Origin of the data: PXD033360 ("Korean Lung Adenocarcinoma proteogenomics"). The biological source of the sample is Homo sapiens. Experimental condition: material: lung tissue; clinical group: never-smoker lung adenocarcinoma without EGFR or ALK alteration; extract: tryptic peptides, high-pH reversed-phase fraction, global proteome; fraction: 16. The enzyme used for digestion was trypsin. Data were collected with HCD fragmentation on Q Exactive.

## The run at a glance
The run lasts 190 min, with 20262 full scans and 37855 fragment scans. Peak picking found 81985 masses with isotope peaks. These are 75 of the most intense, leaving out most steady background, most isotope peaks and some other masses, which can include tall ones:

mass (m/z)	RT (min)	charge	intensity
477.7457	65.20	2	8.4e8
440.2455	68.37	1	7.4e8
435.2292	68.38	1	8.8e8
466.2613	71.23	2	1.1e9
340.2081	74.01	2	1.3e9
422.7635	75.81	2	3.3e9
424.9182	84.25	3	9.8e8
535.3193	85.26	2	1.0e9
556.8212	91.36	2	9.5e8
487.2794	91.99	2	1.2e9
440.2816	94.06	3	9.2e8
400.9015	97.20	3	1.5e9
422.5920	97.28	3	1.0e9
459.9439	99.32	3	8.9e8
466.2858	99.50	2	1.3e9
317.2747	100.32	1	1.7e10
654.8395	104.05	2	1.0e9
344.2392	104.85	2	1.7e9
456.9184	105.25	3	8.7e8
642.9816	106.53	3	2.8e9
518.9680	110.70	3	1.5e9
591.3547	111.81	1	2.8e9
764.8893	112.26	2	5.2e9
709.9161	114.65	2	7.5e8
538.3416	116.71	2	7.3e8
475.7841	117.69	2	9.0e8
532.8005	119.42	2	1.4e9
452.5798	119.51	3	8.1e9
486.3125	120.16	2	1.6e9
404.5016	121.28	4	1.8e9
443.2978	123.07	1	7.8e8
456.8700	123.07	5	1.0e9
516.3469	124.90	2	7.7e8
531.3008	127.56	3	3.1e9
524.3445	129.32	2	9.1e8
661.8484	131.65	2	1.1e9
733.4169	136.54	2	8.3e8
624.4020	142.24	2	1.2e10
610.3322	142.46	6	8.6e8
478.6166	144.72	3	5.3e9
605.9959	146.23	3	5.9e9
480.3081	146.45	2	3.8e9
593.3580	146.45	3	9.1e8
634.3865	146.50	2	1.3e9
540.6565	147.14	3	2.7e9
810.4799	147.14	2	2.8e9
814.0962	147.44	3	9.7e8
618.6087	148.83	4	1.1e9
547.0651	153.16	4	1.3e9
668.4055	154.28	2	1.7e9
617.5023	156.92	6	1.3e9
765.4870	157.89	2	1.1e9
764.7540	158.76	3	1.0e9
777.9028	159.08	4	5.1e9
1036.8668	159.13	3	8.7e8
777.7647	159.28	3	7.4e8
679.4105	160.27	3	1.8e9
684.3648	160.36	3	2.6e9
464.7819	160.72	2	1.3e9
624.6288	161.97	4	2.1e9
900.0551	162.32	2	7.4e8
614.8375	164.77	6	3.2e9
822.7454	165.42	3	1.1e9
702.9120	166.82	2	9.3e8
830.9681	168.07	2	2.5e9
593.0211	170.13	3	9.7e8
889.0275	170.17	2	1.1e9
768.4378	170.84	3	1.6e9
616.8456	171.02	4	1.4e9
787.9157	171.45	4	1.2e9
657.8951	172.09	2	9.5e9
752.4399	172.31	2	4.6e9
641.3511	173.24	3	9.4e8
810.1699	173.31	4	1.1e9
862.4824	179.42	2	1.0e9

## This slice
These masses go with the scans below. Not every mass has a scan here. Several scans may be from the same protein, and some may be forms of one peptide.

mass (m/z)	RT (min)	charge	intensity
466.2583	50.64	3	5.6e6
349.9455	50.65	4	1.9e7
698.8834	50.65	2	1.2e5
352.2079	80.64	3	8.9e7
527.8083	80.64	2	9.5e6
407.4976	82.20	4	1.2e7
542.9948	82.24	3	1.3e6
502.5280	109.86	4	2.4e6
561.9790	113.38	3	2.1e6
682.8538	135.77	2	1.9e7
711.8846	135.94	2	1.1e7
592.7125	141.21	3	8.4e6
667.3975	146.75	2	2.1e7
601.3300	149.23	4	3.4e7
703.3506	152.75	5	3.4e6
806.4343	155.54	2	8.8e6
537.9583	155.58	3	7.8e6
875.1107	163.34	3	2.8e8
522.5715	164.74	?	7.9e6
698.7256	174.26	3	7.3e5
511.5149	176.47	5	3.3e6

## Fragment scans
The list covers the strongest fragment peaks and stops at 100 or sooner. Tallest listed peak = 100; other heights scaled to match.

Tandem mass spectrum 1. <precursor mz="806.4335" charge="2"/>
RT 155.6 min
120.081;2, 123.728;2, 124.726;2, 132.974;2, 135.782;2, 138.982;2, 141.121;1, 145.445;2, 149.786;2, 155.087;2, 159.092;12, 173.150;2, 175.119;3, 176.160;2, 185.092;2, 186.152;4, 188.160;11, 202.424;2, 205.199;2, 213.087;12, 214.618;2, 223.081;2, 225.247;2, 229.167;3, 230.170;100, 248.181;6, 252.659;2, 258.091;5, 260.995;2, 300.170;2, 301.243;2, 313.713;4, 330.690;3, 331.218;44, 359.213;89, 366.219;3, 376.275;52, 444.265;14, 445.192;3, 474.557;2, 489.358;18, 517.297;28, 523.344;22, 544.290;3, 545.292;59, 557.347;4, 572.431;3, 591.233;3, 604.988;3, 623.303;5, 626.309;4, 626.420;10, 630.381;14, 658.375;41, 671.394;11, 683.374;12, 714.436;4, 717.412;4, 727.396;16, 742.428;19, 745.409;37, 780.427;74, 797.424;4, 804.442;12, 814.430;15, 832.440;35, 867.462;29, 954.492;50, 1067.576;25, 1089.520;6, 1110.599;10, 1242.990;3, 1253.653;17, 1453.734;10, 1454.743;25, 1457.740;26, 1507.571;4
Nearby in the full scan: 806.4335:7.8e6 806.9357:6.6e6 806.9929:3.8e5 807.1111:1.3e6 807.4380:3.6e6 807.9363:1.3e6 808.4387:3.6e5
Suggested sequence: [TMT6plex]-EWLSSPC[Carbamidomethyl]FK[TMT6plex]
Reliability: 99%
Fragment matches: immonium F 120.081, immonium W 159.092, internal SP 185.092, whole tag 230.170, internal PC[Carbamidomethyl] 258.091, internal WL 300.170, a1+ 331.218, b1+ 359.213, y1+ 376.275, a2+ 517.297, y2+ 523.344, b2+ 545.292, a3+ 630.381, b3+ 658.375, y3+ 683.374, a4+ 717.412, b4-H2O+ 727.396, b4+ 745.409, y4+ 780.427, prec-H2O++ 797.424, a5+ 804.442, b5-H2O+ 814.430, b5+ 832.440, y5+ 867.462, y6+ 954.492, y7+ 1067.576, b7+ 1089.520, y8+ 1253.653
Likely interfering peptide: [TMT6plex]-VDINAPDVGVQGPDWHLK[TMT6plex] (3+, m/z 806.78): b2+ 444.265, y2+ 489.358, b3+ 557.347, y3+ 626.420, b4+ 671.394, b5+ 742.428, b9+ 1110.599

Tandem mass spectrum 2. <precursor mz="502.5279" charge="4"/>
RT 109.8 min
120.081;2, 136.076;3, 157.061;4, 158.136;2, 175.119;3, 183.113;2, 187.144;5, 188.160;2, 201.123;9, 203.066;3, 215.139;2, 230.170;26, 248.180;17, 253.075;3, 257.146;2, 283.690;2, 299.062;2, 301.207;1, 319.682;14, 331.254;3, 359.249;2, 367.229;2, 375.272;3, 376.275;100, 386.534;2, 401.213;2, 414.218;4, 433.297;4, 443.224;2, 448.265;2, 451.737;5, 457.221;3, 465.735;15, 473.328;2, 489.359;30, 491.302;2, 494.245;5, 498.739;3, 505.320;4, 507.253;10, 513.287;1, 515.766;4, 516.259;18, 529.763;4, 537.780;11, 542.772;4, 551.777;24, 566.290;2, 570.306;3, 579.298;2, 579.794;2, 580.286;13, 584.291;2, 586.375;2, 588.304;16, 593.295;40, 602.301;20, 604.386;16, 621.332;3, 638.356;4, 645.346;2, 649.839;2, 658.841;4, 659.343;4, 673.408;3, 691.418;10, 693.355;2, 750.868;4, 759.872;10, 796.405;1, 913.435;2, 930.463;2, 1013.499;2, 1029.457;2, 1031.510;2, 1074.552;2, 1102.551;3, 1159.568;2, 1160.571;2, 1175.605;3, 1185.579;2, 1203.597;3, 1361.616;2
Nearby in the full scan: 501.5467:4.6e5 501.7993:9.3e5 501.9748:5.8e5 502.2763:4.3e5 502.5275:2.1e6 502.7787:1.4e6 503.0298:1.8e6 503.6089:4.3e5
Suggested sequence: [TMT6plex]-HRDYETATLSDIK[TMT6plex]
Reliability: 99%
Fragment matches: immonium Y 136.076, internal LS-H2O 183.113, internal TL-CO 187.144, internal LS 201.123, internal SD 203.066, internal TL 215.139, whole tag 230.170, b3++ 319.682, y1-NH3+ 359.249, b1+ 367.229, y1+ 376.275, b4++ 401.213, b5-NH3++ 457.221, b5++ 465.735, y2+ 489.359, b2-H2O+ 505.320, b6-H2O++ 507.253, b6++ 516.259, b7-H2O++ 542.772, b7++ 551.777, y3-H2O+ 586.375, b8-H2O++ 593.295, b8++ 602.301, y3+ 604.386, b3-NH3+ 621.332, b3+ 638.356, b9-H2O++ 649.839, b9++ 658.841, b9++ M+1 659.343, y4-H2O+ 673.408, y4+ 691.418, b10-H2O++ 693.355, b11-H2O++ 750.868, b11++ 759.872, b5-NH3+ 913.435, b5+ 930.463, b6-H2O+ 1013.499, b6+ 1031.510, a7+ 1074.552, b7+ 1102.551, a8+ 1175.605, b8-H2O+ 1185.579, b8+ 1203.597

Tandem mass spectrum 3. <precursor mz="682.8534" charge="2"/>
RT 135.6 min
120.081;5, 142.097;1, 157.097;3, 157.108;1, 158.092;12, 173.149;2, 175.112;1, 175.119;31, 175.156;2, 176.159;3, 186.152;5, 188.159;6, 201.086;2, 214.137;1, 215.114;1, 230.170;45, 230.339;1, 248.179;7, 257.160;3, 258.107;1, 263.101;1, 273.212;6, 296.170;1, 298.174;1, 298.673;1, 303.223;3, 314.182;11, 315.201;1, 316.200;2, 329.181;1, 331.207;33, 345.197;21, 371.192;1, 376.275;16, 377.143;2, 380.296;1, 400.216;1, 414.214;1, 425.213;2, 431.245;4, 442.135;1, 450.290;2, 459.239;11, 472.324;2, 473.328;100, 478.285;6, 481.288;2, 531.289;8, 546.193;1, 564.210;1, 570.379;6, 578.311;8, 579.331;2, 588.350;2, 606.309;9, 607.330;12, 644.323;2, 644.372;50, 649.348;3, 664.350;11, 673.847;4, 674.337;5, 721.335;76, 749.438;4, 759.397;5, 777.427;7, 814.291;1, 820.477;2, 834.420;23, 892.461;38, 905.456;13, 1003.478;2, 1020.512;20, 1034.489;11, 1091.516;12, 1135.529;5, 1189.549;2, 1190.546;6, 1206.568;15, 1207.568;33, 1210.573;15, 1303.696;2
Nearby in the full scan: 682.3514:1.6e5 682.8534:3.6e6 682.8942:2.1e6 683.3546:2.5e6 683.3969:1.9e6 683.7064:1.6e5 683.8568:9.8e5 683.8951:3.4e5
Suggested sequence: [TMT6plex]-DNFDIAEGVR
Reliability: 99%
Fragment matches: immonium F 120.081, internal GV 157.097, y1-H2O+ 157.108, y1-NH3+ 158.092, y1+ 175.119, internal AE 201.086, whole tag 230.170, y2-NH3+ 257.160, internal AEG 258.107, internal FD 263.101, y3-NH3+ 314.182, y3+ 331.207, b1+ 345.197, internal IAEG 371.192, internal NFD 377.143, a2+ 431.245, b2+ 459.239, y5+ 531.289, a3+ 578.311, b3+ 606.309, y6+ 644.372, prec-H2O++ 673.847, prec-NH3++ 674.337, b4+ 721.335, y7+ 759.397, b5+ 834.420, b6+ 905.456, y9-NH3+ 1003.478, y9+ 1020.512, b8+ 1091.516

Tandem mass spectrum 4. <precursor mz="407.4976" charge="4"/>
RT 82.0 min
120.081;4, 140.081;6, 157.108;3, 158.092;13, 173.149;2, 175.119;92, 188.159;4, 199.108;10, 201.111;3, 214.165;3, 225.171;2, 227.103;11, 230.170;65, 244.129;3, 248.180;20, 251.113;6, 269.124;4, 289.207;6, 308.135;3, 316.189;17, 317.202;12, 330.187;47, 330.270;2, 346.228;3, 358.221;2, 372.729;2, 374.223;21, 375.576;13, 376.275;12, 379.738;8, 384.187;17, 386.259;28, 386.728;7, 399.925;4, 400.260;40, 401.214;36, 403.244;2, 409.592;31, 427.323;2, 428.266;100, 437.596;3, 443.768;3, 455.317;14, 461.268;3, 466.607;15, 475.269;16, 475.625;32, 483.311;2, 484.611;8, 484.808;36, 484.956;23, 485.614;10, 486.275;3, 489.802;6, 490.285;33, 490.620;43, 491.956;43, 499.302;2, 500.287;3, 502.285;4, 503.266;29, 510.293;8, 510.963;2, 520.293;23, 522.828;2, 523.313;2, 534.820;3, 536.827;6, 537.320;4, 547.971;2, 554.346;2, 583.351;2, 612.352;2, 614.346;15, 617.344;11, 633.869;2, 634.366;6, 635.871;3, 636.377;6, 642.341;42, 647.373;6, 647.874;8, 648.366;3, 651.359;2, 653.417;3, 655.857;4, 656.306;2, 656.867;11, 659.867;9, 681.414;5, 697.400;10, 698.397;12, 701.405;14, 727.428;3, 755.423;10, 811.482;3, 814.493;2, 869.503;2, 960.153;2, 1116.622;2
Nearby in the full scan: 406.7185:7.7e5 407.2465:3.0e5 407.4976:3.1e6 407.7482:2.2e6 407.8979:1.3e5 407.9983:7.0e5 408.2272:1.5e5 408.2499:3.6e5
Suggested sequence: [TMT6plex]-SGERLPK[TMT6plex]PER
Reliability: 99%
Fragment matches: y1-H2O+ 157.108, y1-NH3+ 158.092, y1+ 175.119, internal PE-CO 199.108, y3++ 201.111, internal PE 227.103, whole tag 230.170, a1+ 289.207, b1+ 317.202, b4++ 330.187, a2+ 346.228, b2+ 374.223, y7+++ 375.576, y4++ 379.738, y3-NH3+ 384.187, b5++ 386.728, y3+ 401.214, prec-NH3++++ 403.244, b7+++ 409.592, internal PK[TMT6plex]-CO 427.323, y5++ 428.266, y9+++ 437.596, internal PK[TMT6plex] 455.317, a3+ 475.269, y6++ 484.808, b9+++ 484.956, b3+ 503.266, y7-NH3++ 554.346, b4-NH3+ 642.341, y9-NH3++ 647.373, y9-NH3++ M+1 647.874, internal PK[TMT6plex]PE 681.414, b5-NH3+ 755.423, b6+ 869.503

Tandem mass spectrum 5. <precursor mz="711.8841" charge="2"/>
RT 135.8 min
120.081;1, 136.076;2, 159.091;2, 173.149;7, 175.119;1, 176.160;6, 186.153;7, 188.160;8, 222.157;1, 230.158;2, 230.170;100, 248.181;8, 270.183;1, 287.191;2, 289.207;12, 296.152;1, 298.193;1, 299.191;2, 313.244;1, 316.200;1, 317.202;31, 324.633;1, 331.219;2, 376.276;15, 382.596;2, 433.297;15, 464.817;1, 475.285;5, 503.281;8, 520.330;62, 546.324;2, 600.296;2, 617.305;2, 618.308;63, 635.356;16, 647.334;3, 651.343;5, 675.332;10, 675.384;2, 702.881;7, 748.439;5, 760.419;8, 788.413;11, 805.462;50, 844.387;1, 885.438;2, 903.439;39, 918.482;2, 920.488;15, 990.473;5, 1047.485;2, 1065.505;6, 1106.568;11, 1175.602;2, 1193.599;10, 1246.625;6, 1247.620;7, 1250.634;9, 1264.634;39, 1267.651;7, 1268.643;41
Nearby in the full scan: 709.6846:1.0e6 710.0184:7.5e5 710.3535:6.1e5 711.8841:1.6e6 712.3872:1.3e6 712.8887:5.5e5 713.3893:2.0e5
Suggested sequence: [TMT6plex]-SWDGLDSGK[TMT6plex]
Reliability: 99%
Fragment matches: immonium W 159.091, whole tag 230.170, a1+ 289.207, b1+ 317.202, y1+ 376.276, y2+ 433.297, a2+ 475.285, b2+ 503.281, y3+ 520.330, b3-H2O+ 600.296, b3+ 618.308, y4+ 635.356, a4+ 647.334, b4+ 675.332, prec-H2O++ 702.881, y5+ 748.439, a5+ 760.419, b5+ 788.413, y6+ 805.462, b6-H2O+ 885.438, b6+ 903.439, y7+ 920.488, b7+ 990.473, b8+ 1047.485, y8+ 1106.568

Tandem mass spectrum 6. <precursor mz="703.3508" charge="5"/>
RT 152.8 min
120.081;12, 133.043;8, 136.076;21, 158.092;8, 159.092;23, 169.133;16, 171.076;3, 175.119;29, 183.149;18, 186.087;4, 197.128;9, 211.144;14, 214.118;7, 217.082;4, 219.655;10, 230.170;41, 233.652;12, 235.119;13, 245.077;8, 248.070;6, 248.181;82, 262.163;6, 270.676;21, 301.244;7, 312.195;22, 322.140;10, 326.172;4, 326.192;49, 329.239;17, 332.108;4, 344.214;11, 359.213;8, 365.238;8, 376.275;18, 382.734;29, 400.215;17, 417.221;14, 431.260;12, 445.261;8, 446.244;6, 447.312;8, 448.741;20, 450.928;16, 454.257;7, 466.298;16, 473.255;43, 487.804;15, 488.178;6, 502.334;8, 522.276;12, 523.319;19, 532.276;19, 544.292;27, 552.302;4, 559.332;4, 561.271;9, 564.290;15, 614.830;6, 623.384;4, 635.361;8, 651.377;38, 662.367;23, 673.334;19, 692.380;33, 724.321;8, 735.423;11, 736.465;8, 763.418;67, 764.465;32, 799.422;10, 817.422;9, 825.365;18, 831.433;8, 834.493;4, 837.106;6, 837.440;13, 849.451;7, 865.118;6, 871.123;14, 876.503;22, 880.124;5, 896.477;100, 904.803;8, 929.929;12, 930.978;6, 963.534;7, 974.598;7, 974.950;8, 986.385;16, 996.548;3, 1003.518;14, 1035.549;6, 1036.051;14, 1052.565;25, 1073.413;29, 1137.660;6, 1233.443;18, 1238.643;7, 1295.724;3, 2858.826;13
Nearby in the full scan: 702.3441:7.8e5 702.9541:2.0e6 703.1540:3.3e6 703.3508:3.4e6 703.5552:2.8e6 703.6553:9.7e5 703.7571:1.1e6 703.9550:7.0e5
Suggested sequence: [TMT6plex]-VHGQLPLYGM[Oxidation]TIEESEDEWGVPHC[Carbamidomethyl]LTLR isolated at M+1
Reliability: 99%
Fragment matches: immonium C(cam) 133.043, immonium Y 136.076, y1-NH3+ 158.092, immonium W 159.092, y1+ 175.119, whole tag 230.170, b2++ 233.652, b3++ 262.163, a1+ 301.244, b4++ 326.192, b1+ 329.239, internal SED 332.108, b5++ 382.734, y6++ 400.215, b6++ 431.260, y7++ 448.741, b2+ 466.298, b7++ 487.804, internal DEWG 488.178, y4+ 502.334, b3+ 523.319, a4+ 623.384, b4+ 651.377, y5+ 662.367, a5+ 736.465, b5+ 764.465, y6+ 799.422, y7+ 896.477, b7+ 974.598, y9+ 1052.565, b8+ 1137.660, y10+ 1238.643

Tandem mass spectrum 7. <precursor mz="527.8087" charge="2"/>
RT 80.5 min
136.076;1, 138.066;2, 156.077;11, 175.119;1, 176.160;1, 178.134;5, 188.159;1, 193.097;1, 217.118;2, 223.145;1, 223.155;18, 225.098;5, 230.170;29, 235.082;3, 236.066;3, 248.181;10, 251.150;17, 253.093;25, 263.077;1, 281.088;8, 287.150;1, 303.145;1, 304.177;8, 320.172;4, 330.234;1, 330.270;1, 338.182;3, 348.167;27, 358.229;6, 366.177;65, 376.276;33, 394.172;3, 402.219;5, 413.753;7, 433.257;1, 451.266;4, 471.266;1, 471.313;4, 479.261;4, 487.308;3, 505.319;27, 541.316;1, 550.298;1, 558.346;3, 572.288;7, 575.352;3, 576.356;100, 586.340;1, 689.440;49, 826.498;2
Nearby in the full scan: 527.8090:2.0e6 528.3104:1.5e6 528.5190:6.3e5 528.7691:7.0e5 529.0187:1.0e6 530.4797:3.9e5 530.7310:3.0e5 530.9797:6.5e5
Suggested sequence: LDHLAEK[TMT6plex]
Reliability: 99%
Fragment matches: internal HL-CO 223.155, internal DH-CO 225.098, whole tag 230.170, internal HL 251.150, internal DH 253.093, a3+ 338.182, b3-H2O+ 348.167, b3+ 366.177, y1+ 376.276, y5++ 413.753, a4+ 451.266, y6++ 471.266, b4+ 479.261, y2-H2O+ 487.308, y2+ 505.319, b5+ 550.298, y3-H2O+ 558.346, y3+ 576.356, y4+ 689.440, y5+ 826.498

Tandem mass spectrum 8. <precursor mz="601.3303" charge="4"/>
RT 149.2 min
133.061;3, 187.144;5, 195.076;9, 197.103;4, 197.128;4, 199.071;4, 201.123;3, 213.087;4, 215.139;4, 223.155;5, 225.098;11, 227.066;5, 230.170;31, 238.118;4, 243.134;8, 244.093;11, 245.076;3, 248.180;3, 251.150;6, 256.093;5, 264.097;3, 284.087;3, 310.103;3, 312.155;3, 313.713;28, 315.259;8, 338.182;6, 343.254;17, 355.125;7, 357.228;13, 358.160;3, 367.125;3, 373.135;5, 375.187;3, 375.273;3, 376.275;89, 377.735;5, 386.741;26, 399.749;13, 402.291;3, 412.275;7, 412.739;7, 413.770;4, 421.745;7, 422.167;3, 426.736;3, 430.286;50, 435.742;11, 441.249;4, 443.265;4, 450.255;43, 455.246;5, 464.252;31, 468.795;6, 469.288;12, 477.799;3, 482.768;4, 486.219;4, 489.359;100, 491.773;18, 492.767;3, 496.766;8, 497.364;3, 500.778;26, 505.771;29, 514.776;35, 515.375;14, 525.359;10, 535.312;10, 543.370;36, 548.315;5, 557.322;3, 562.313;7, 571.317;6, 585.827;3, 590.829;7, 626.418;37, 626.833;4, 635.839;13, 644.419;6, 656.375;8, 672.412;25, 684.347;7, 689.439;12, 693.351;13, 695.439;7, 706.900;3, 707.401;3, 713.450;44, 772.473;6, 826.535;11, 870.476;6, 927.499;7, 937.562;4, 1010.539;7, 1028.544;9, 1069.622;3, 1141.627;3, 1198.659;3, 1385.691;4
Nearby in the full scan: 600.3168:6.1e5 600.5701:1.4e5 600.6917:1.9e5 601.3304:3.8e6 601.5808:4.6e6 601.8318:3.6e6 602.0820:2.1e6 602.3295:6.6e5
Suggested sequence: [TMT6plex]-ISIEM[Oxidation]NGTLEDQLSHLK[TMT6plex]
Reliability: 99%
Fragment matches: internal TL-CO 187.144, internal SH-CO 197.103, internal TL-H2O 197.128, internal SI 201.123, internal TL 215.139, internal HL-CO 223.155, internal SH 225.098, internal ED-H2O 227.066, whole tag 230.170, internal IE 243.134, internal DQ 244.093, internal ED 245.076, internal HL 251.150, y3++ 313.713, a1+ 315.259, internal LSH 338.182, b1+ 343.254, internal EDQ-H2O 355.125, y4++ 357.228, internal LED 358.160, internal EDQ 373.135, y1+ 376.275, a2+ 402.291, b2-H2O+ 412.275, y5++ 413.770, b2+ 430.286, y6-H2O++ 468.795, y6-NH3++ 469.288, y6++ 477.799, internal LEDQ 486.219, y2+ 489.359, a3+ 515.375, b3-H2O+ 525.359, y7++ 535.312, b3+ 543.370, y8-H2O++ 590.829, y3+ 626.418, a4+ 644.419, y9++ 656.375, b4+ 672.412, y4-H2O+ 695.439, y10++ 706.900, y10++ M+1 707.401, y4+ 713.450, y5+ 826.535, y6-NH3+ 937.562, y7+ 1069.622, y8+ 1198.659

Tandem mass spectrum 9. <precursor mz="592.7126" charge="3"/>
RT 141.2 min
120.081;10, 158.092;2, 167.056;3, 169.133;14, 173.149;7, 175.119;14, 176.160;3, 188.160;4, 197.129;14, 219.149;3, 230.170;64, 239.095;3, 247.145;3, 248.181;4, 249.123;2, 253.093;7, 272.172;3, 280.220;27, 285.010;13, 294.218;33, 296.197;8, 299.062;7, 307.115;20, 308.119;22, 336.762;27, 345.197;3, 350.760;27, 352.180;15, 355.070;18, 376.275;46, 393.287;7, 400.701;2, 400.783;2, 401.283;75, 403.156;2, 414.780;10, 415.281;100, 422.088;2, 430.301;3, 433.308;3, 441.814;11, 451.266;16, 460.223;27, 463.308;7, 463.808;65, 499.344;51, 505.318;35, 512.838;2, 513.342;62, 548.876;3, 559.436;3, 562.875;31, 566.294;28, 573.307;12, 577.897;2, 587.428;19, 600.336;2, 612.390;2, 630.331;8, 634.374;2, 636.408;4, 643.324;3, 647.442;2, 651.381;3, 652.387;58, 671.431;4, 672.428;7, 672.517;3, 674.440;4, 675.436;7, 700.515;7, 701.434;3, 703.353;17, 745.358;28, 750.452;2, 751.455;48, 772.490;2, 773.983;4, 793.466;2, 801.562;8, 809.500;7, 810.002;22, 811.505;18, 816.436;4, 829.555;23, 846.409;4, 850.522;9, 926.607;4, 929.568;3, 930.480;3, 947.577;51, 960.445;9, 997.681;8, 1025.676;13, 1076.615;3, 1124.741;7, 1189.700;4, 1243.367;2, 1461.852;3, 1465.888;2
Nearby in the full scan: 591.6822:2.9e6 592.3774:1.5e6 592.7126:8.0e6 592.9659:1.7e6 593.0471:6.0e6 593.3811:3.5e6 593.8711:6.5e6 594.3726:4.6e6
Suggested sequence: [TMT6plex]-K[TMT6plex]LEPVVFEK[TMT6plex]
Reliability: 99%
Fragment matches: immonium F 120.081, internal PV-CO 169.133, internal PV 197.129, internal VF-CO 219.149, whole tag 230.170, internal VF 247.145, b1++ 294.218, internal PVV 296.197, b2++ 350.760, y1+ 376.275, b3++ 415.281, b4++ 463.808, y2+ 505.318, b5++ 513.342, a1+ 559.436, b6++ 562.875, b1+ 587.428, y3-H2O+ 634.374, b7++ 636.408, y3+ 652.387, a2+ 672.517, b2+ 700.515, y4+ 751.455, a3+ 801.562, b3+ 829.555, y5+ 850.522, b4+ 926.607, y6-H2O+ 929.568, y6+ 947.577, a5+ 997.681, b5+ 1025.676, y7+ 1076.615, b6+ 1124.741, y8+ 1189.700

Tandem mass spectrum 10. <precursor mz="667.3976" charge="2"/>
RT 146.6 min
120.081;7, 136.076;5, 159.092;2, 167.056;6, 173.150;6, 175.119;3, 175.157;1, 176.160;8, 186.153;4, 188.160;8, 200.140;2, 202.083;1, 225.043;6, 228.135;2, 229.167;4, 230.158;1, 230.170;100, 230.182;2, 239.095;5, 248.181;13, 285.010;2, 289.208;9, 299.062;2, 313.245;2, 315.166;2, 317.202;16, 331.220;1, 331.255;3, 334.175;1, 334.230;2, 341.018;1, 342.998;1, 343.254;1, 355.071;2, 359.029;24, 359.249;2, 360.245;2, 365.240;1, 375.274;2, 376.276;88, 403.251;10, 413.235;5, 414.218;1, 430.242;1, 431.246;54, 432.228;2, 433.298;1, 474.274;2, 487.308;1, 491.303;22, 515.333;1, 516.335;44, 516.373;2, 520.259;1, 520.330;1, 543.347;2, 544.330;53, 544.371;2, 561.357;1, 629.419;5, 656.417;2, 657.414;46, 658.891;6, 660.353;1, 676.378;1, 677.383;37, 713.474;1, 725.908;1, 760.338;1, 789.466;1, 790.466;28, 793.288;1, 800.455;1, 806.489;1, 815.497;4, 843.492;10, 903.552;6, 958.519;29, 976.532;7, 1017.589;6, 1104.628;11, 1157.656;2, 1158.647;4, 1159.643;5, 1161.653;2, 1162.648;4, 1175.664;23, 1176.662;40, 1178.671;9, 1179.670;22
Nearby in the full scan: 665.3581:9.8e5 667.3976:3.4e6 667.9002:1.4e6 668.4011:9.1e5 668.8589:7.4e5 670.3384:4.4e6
Suggested sequence: [TMT6plex]-SNILWDK[TMT6plex]
Reliability: 99%
Fragment matches: immonium W 159.092, internal NI-CO 200.140, internal NI 228.135, whole tag 230.170, a1+ 289.208, b1+ 317.202, y1-NH3+ 359.249, y1+ 376.276, a2+ 403.251, b2-H2O+ 413.235, b2-NH3+ 414.218, b2+ 431.246, y2-NH3+ 474.274, y2+ 491.303, a3+ 516.335, b3+ 544.330, a4+ 629.419, b4+ 657.414, prec-NH3++ 658.891, y3-NH3+ 660.353, y3+ 677.383, y4+ 790.466, a5+ 815.497, b5+ 843.492, y5+ 903.552, b6+ 958.519, y6+ 1017.589

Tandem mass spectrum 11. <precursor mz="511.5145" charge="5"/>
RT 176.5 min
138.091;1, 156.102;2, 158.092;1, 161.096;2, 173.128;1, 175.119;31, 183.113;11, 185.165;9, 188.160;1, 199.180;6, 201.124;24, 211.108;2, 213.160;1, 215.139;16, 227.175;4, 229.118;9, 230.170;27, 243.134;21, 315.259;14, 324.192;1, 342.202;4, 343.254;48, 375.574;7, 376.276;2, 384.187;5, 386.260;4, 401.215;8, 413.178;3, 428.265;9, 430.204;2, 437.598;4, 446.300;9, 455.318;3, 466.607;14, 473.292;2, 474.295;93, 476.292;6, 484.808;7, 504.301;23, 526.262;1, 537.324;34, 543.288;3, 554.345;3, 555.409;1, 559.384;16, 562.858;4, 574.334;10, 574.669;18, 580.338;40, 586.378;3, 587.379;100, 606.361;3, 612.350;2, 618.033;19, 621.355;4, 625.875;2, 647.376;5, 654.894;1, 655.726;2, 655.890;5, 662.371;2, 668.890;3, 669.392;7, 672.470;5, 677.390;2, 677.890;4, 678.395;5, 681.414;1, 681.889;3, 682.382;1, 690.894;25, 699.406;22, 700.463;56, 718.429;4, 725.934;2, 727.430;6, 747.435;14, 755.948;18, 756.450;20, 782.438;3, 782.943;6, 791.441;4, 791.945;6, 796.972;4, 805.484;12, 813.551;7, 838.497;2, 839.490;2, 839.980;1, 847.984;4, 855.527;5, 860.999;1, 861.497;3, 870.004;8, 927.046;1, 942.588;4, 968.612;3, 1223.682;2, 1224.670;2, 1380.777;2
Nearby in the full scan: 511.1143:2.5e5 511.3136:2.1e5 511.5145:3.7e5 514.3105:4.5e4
Suggested sequence: [TMT6plex]-LMLLLEVISGERLPK[TMT6plex]PER isolated at M+2
Reliability: 99%
Fragment matches: y1-NH3+ 158.092, internal IS-CO 173.128, y1+ 175.119, internal IS-H2O 183.113, internal VI-CO 185.165, internal LL-CO 199.180, internal IS 201.124, internal EV-H2O 211.108, internal VI 213.160, internal LE-CO 215.139, internal LL 227.175, internal EV 229.118, whole tag 230.170, internal LE 243.134, a1+ 315.259, internal LEV-H2O 324.192, internal LEV 342.202, b1+ 343.254, y7+++ 375.574, y3-NH3+ 384.187, y3+ 401.215, y5++ 428.265, internal SGER 430.204, y9+++ 437.598, a2+ 446.300, internal PK[TMT6plex] 455.318, y10+++ 466.607, b2+ 474.295, y6-NH3++ 476.292, y6++ 484.808, y11+++ 504.301, y12+++ 537.324, y7-NH3++ 554.345, a3+ 559.384, y7++ 562.858, y13+++ 580.338, b3+ 587.379, y14+++ 618.033, y9-NH3++ 647.376, y15+++ 655.726, y9++ 655.890, a4+ 672.470, internal PK[TMT6plex]PE 681.414, y10-NH3++ 690.894, y10++ 699.406, b4+ 700.463, y11-NH3++ 747.435, y11++ 755.948, y11++ M+1 756.450, y12-NH3++ 796.972, y12++ 805.484, b5+ 813.551, y5-NH3+ 838.497, y5+ 855.527, y13-H2O++ 860.999, y13-NH3++ 861.497, y13++ 870.004, b6+ 942.588, y6+ 968.612, y10-NH3+ 1380.777

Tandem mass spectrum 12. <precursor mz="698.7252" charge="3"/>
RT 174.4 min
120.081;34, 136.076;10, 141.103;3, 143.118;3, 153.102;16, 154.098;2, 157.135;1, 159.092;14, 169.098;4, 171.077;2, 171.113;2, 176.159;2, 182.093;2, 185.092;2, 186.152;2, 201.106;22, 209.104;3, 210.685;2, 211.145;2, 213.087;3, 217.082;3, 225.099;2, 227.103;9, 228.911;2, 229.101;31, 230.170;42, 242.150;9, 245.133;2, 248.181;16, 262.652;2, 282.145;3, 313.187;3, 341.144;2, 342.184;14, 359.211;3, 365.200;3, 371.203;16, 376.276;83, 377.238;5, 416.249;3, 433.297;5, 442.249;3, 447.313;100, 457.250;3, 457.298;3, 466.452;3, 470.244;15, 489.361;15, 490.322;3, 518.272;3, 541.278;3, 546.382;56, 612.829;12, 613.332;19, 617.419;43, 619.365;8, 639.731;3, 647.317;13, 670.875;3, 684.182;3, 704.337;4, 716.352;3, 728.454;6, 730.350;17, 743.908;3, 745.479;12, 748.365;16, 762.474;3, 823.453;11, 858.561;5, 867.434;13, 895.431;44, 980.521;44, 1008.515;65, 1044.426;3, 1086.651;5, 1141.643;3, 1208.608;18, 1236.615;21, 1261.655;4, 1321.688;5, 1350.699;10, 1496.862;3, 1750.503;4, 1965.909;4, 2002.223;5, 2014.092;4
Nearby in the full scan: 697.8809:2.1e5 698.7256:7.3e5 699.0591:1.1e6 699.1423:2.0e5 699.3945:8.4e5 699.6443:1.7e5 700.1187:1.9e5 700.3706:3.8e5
Suggested sequence: RVDFETFLPMLQAVAK[TMT6plex]
Reliability: 99%
Fragment matches: b2-NH3++ 120.081, internal AV-CO 143.118, internal AV 171.113, internal PM-CO 201.106, internal LP 211.145, internal PM 229.101, whole tag 230.170, internal LQ 242.150, internal ML 245.133, internal LQA 313.187, internal LPM 342.184, b3+ 371.203, y1+ 376.276, y2+ 447.313, internal PMLQ 470.244, b4+ 518.272, internal PMLQA 541.278, y3+ 546.382, y4+ 617.419, b5+ 647.317, y5-NH3+ 728.454, b6-H2O+ 730.350, y5+ 745.479, b6+ 748.365, y6+ 858.561, a7+ 867.434, b7+ 895.431, a8+ 980.521, b8+ 1008.515, y8+ 1086.651, a10+ 1208.608, b10+ 1236.615

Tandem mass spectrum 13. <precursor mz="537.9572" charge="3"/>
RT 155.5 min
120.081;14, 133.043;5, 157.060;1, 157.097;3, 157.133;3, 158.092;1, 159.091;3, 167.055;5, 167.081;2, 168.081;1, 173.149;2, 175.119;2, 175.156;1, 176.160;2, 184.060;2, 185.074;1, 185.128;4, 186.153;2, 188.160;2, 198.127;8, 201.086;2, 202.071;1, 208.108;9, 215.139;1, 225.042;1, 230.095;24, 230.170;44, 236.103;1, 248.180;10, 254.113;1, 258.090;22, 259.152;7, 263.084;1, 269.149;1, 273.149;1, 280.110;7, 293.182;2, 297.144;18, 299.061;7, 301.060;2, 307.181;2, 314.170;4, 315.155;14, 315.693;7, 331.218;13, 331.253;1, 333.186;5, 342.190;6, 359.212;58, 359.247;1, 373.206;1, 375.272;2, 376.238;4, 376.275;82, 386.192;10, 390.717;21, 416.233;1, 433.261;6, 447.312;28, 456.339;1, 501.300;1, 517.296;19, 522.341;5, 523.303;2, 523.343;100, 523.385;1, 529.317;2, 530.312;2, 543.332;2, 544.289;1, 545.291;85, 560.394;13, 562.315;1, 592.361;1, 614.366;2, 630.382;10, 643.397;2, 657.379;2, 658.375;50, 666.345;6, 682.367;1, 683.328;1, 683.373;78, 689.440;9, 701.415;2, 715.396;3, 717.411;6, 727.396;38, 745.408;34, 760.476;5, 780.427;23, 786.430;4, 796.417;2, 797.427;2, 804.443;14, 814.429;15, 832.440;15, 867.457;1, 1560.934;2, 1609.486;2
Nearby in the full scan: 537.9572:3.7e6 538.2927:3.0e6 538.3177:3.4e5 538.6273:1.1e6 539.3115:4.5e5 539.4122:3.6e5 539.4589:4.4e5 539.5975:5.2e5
The same neutral mass as scan 1, at another charge and at about the same time. Shared peaks include scan 1's b3+, b4+, b5+, y1+, y2+, y3+, y4+ and y5+.
Suggested sequence: [TMT6plex]-EWLSSPC[Carbamidomethyl]FK[TMT6plex]
Reliability: 99%
Fragment matches: immonium F 120.081, immonium C(cam) 133.043, immonium W 159.091, internal PC[Carbamidomethyl]-CO 230.095, whole tag 230.170, internal PC[Carbamidomethyl] 258.090, a1+ 331.218, y3++ 342.190, b1+ 359.212, y1-NH3+ 359.247, y1+ 376.275, y4++ 390.717, a2+ 517.296, y2+ 523.343, b2+ 545.291, a3+ 630.382, b3+ 658.375, y3-NH3+ 666.345, y3+ 683.373, a4+ 717.411, b4-H2O+ 727.396, b4+ 745.408, y4+ 780.427, a5+ 804.443, b5-H2O+ 814.429, b5+ 832.440, y5+ 867.457

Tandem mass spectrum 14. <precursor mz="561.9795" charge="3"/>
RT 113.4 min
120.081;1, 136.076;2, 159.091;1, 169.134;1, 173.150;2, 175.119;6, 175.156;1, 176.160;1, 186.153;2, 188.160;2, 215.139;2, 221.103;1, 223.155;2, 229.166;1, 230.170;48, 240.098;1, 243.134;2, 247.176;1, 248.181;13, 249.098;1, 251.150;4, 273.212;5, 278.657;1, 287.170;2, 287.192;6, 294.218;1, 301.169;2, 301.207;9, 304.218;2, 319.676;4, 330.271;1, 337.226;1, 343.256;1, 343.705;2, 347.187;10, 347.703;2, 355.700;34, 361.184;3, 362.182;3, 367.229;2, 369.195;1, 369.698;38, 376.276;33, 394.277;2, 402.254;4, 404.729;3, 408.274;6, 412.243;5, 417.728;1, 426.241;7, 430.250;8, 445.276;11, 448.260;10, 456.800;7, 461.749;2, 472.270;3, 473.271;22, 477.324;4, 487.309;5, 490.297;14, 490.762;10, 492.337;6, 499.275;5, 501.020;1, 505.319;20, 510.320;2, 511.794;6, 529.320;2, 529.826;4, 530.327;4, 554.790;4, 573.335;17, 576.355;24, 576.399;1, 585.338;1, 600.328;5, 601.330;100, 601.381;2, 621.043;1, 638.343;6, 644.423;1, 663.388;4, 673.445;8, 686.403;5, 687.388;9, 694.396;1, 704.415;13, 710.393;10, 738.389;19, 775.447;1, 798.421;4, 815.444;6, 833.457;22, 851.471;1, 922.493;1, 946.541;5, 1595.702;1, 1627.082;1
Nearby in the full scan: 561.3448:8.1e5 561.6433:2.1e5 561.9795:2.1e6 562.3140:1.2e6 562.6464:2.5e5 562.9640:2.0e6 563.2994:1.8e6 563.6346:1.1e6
Suggested sequence: [TMT6plex]-GWQHLEQAEK[TMT6plex]
Reliability: 99%
Fragment matches: immonium W 159.091, internal LE-CO 215.139, internal HL-CO 223.155, whole tag 230.170, internal LE 243.134, internal HL 251.150, b1+ 287.192, y4-H2O++ 343.705, b4-NH3++ 361.184, b4++ 369.698, y1+ 376.276, b5-NH3++ 417.728, b5++ 426.241, a2+ 445.276, b2+ 473.271, y2-H2O+ 487.309, b6++ 490.762, y2+ 505.319, b7++ 554.790, a3+ 573.335, y3+ 576.355, b3+ 601.330, y4-H2O+ 686.403, y4-NH3+ 687.388, y4+ 704.415, a4+ 710.393, b4+ 738.389, y5-H2O+ 815.444, y5+ 833.457, b5+ 851.471, y6+ 946.541

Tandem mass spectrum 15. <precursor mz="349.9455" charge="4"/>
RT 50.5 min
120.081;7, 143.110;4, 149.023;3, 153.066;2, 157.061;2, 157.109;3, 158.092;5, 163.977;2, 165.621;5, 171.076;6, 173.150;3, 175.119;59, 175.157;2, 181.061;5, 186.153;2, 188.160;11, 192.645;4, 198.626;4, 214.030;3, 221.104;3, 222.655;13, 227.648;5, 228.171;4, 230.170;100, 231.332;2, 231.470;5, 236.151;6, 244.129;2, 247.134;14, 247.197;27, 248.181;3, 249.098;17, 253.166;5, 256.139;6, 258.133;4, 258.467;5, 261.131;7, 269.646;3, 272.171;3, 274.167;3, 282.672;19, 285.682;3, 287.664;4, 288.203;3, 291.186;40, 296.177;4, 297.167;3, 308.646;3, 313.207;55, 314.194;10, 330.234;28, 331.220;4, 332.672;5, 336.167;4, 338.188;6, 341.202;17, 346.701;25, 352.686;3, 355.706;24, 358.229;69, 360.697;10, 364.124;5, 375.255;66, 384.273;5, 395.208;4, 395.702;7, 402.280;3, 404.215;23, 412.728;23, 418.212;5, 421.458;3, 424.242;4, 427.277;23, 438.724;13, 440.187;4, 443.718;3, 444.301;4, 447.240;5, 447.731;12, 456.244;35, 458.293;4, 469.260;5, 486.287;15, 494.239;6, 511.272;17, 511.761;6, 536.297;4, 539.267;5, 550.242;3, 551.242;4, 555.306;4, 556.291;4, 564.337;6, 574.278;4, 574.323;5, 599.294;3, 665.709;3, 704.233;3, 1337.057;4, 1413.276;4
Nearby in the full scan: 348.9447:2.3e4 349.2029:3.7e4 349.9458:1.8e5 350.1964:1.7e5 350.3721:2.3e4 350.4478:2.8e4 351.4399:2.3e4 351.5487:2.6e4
Suggested sequence: [TMT6plex]-QQSNEHLRR
Reliability: 99%
Fragment matches: y1-H2O+ 157.109, y1-NH3+ 158.092, y1+ 175.119, y3++ 222.655, whole tag 230.170, y4-NH3++ 282.672, y4++ 291.186, y2-H2O+ 313.207, y2-NH3+ 314.194, a1+ 330.234, y2+ 331.220, y5-H2O++ 346.701, y5++ 355.706, b1+ 358.229, y6-NH3++ 404.215, y6++ 412.728, y3-NH3+ 427.277, y3+ 444.301, y7-H2O++ 447.240, y7-NH3++ 447.731, y7++ 456.244, a2+ 458.293, b2-NH3+ 469.260, b2+ 486.287, internal NEHL 494.239, y8-H2O++ 511.272, y8-NH3++ 511.761, internal EHLR 536.297, b3-H2O+ 555.306, b3-NH3+ 556.291, y4-NH3+ 564.337

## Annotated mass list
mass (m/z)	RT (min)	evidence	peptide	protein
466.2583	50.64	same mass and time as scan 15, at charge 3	[TMT6plex]-QQSNEHLRR	ACTN4
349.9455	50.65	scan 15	[TMT6plex]-QQSNEHLRR	ACTN4
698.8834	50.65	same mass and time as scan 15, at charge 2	[TMT6plex]-QQSNEHLRR	ACTN4
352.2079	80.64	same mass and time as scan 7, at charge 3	LDHLAEK[TMT6plex]	ACTN4 (or a close relative)
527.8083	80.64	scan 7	LDHLAEK[TMT6plex]	ACTN4 (or a close relative)
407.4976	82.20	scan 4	[TMT6plex]-SGERLPK[TMT6plex]PER	ACTN4
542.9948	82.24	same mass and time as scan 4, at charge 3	[TMT6plex]-SGERLPK[TMT6plex]PER	ACTN4
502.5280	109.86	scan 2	[TMT6plex]-HRDYETATLSDIK[TMT6plex]	ACTN4
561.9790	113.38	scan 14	[TMT6plex]-GWQHLEQAEK[TMT6plex]	ACTN4
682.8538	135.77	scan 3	[TMT6plex]-DNFDIAEGVR	OAS2
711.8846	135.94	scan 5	[TMT6plex]-SWDGLDSGK[TMT6plex]	PEBP1
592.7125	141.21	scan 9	[TMT6plex]-K[TMT6plex]LEPVVFEK[TMT6plex]	SMAP2
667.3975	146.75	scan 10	[TMT6plex]-SNILWDK[TMT6plex]	OCLN
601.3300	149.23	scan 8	[TMT6plex]-ISIEM[Oxidation]NGTLEDQLSHLK[TMT6plex]	ACTN4
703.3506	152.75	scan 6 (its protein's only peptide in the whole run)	[TMT6plex]-VHGQLPLYGM[Oxidation]TIEESEDEWGVPHC[Carbamidomethyl]LTLR isolated at M+1	FARP1 (rests on one peptide)
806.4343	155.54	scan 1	[TMT6plex]-EWLSSPC[Carbamidomethyl]FK[TMT6plex]	OAS2
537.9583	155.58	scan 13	[TMT6plex]-EWLSSPC[Carbamidomethyl]FK[TMT6plex]	OAS2
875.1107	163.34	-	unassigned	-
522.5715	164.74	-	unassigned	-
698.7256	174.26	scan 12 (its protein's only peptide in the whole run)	RVDFETFLPMLQAVAK[TMT6plex]	MYL6B (rests on one peptide)
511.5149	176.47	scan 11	[TMT6plex]-LMLLLEVISGERLPK[TMT6plex]PER isolated at M+2	ACTN4

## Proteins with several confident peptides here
- Scans 1, 3 and 13: 2 peptides of 2'-5'-oligoadenylate synthase 2 (OAS2, P29728). These scans cover residues 240-249 and 662-670 of its 719 residues.
- Scans 2, 4, 7, 8, 11, 14 and 15: 7 peptides of Alpha-actinin-4 (ACTN4, O43707). These scans cover residues 84-101, 386-395, 411-417, 438-450, 644-652 and 675-691 of its 911 residues. 1 of the peptides could also come from a close relative.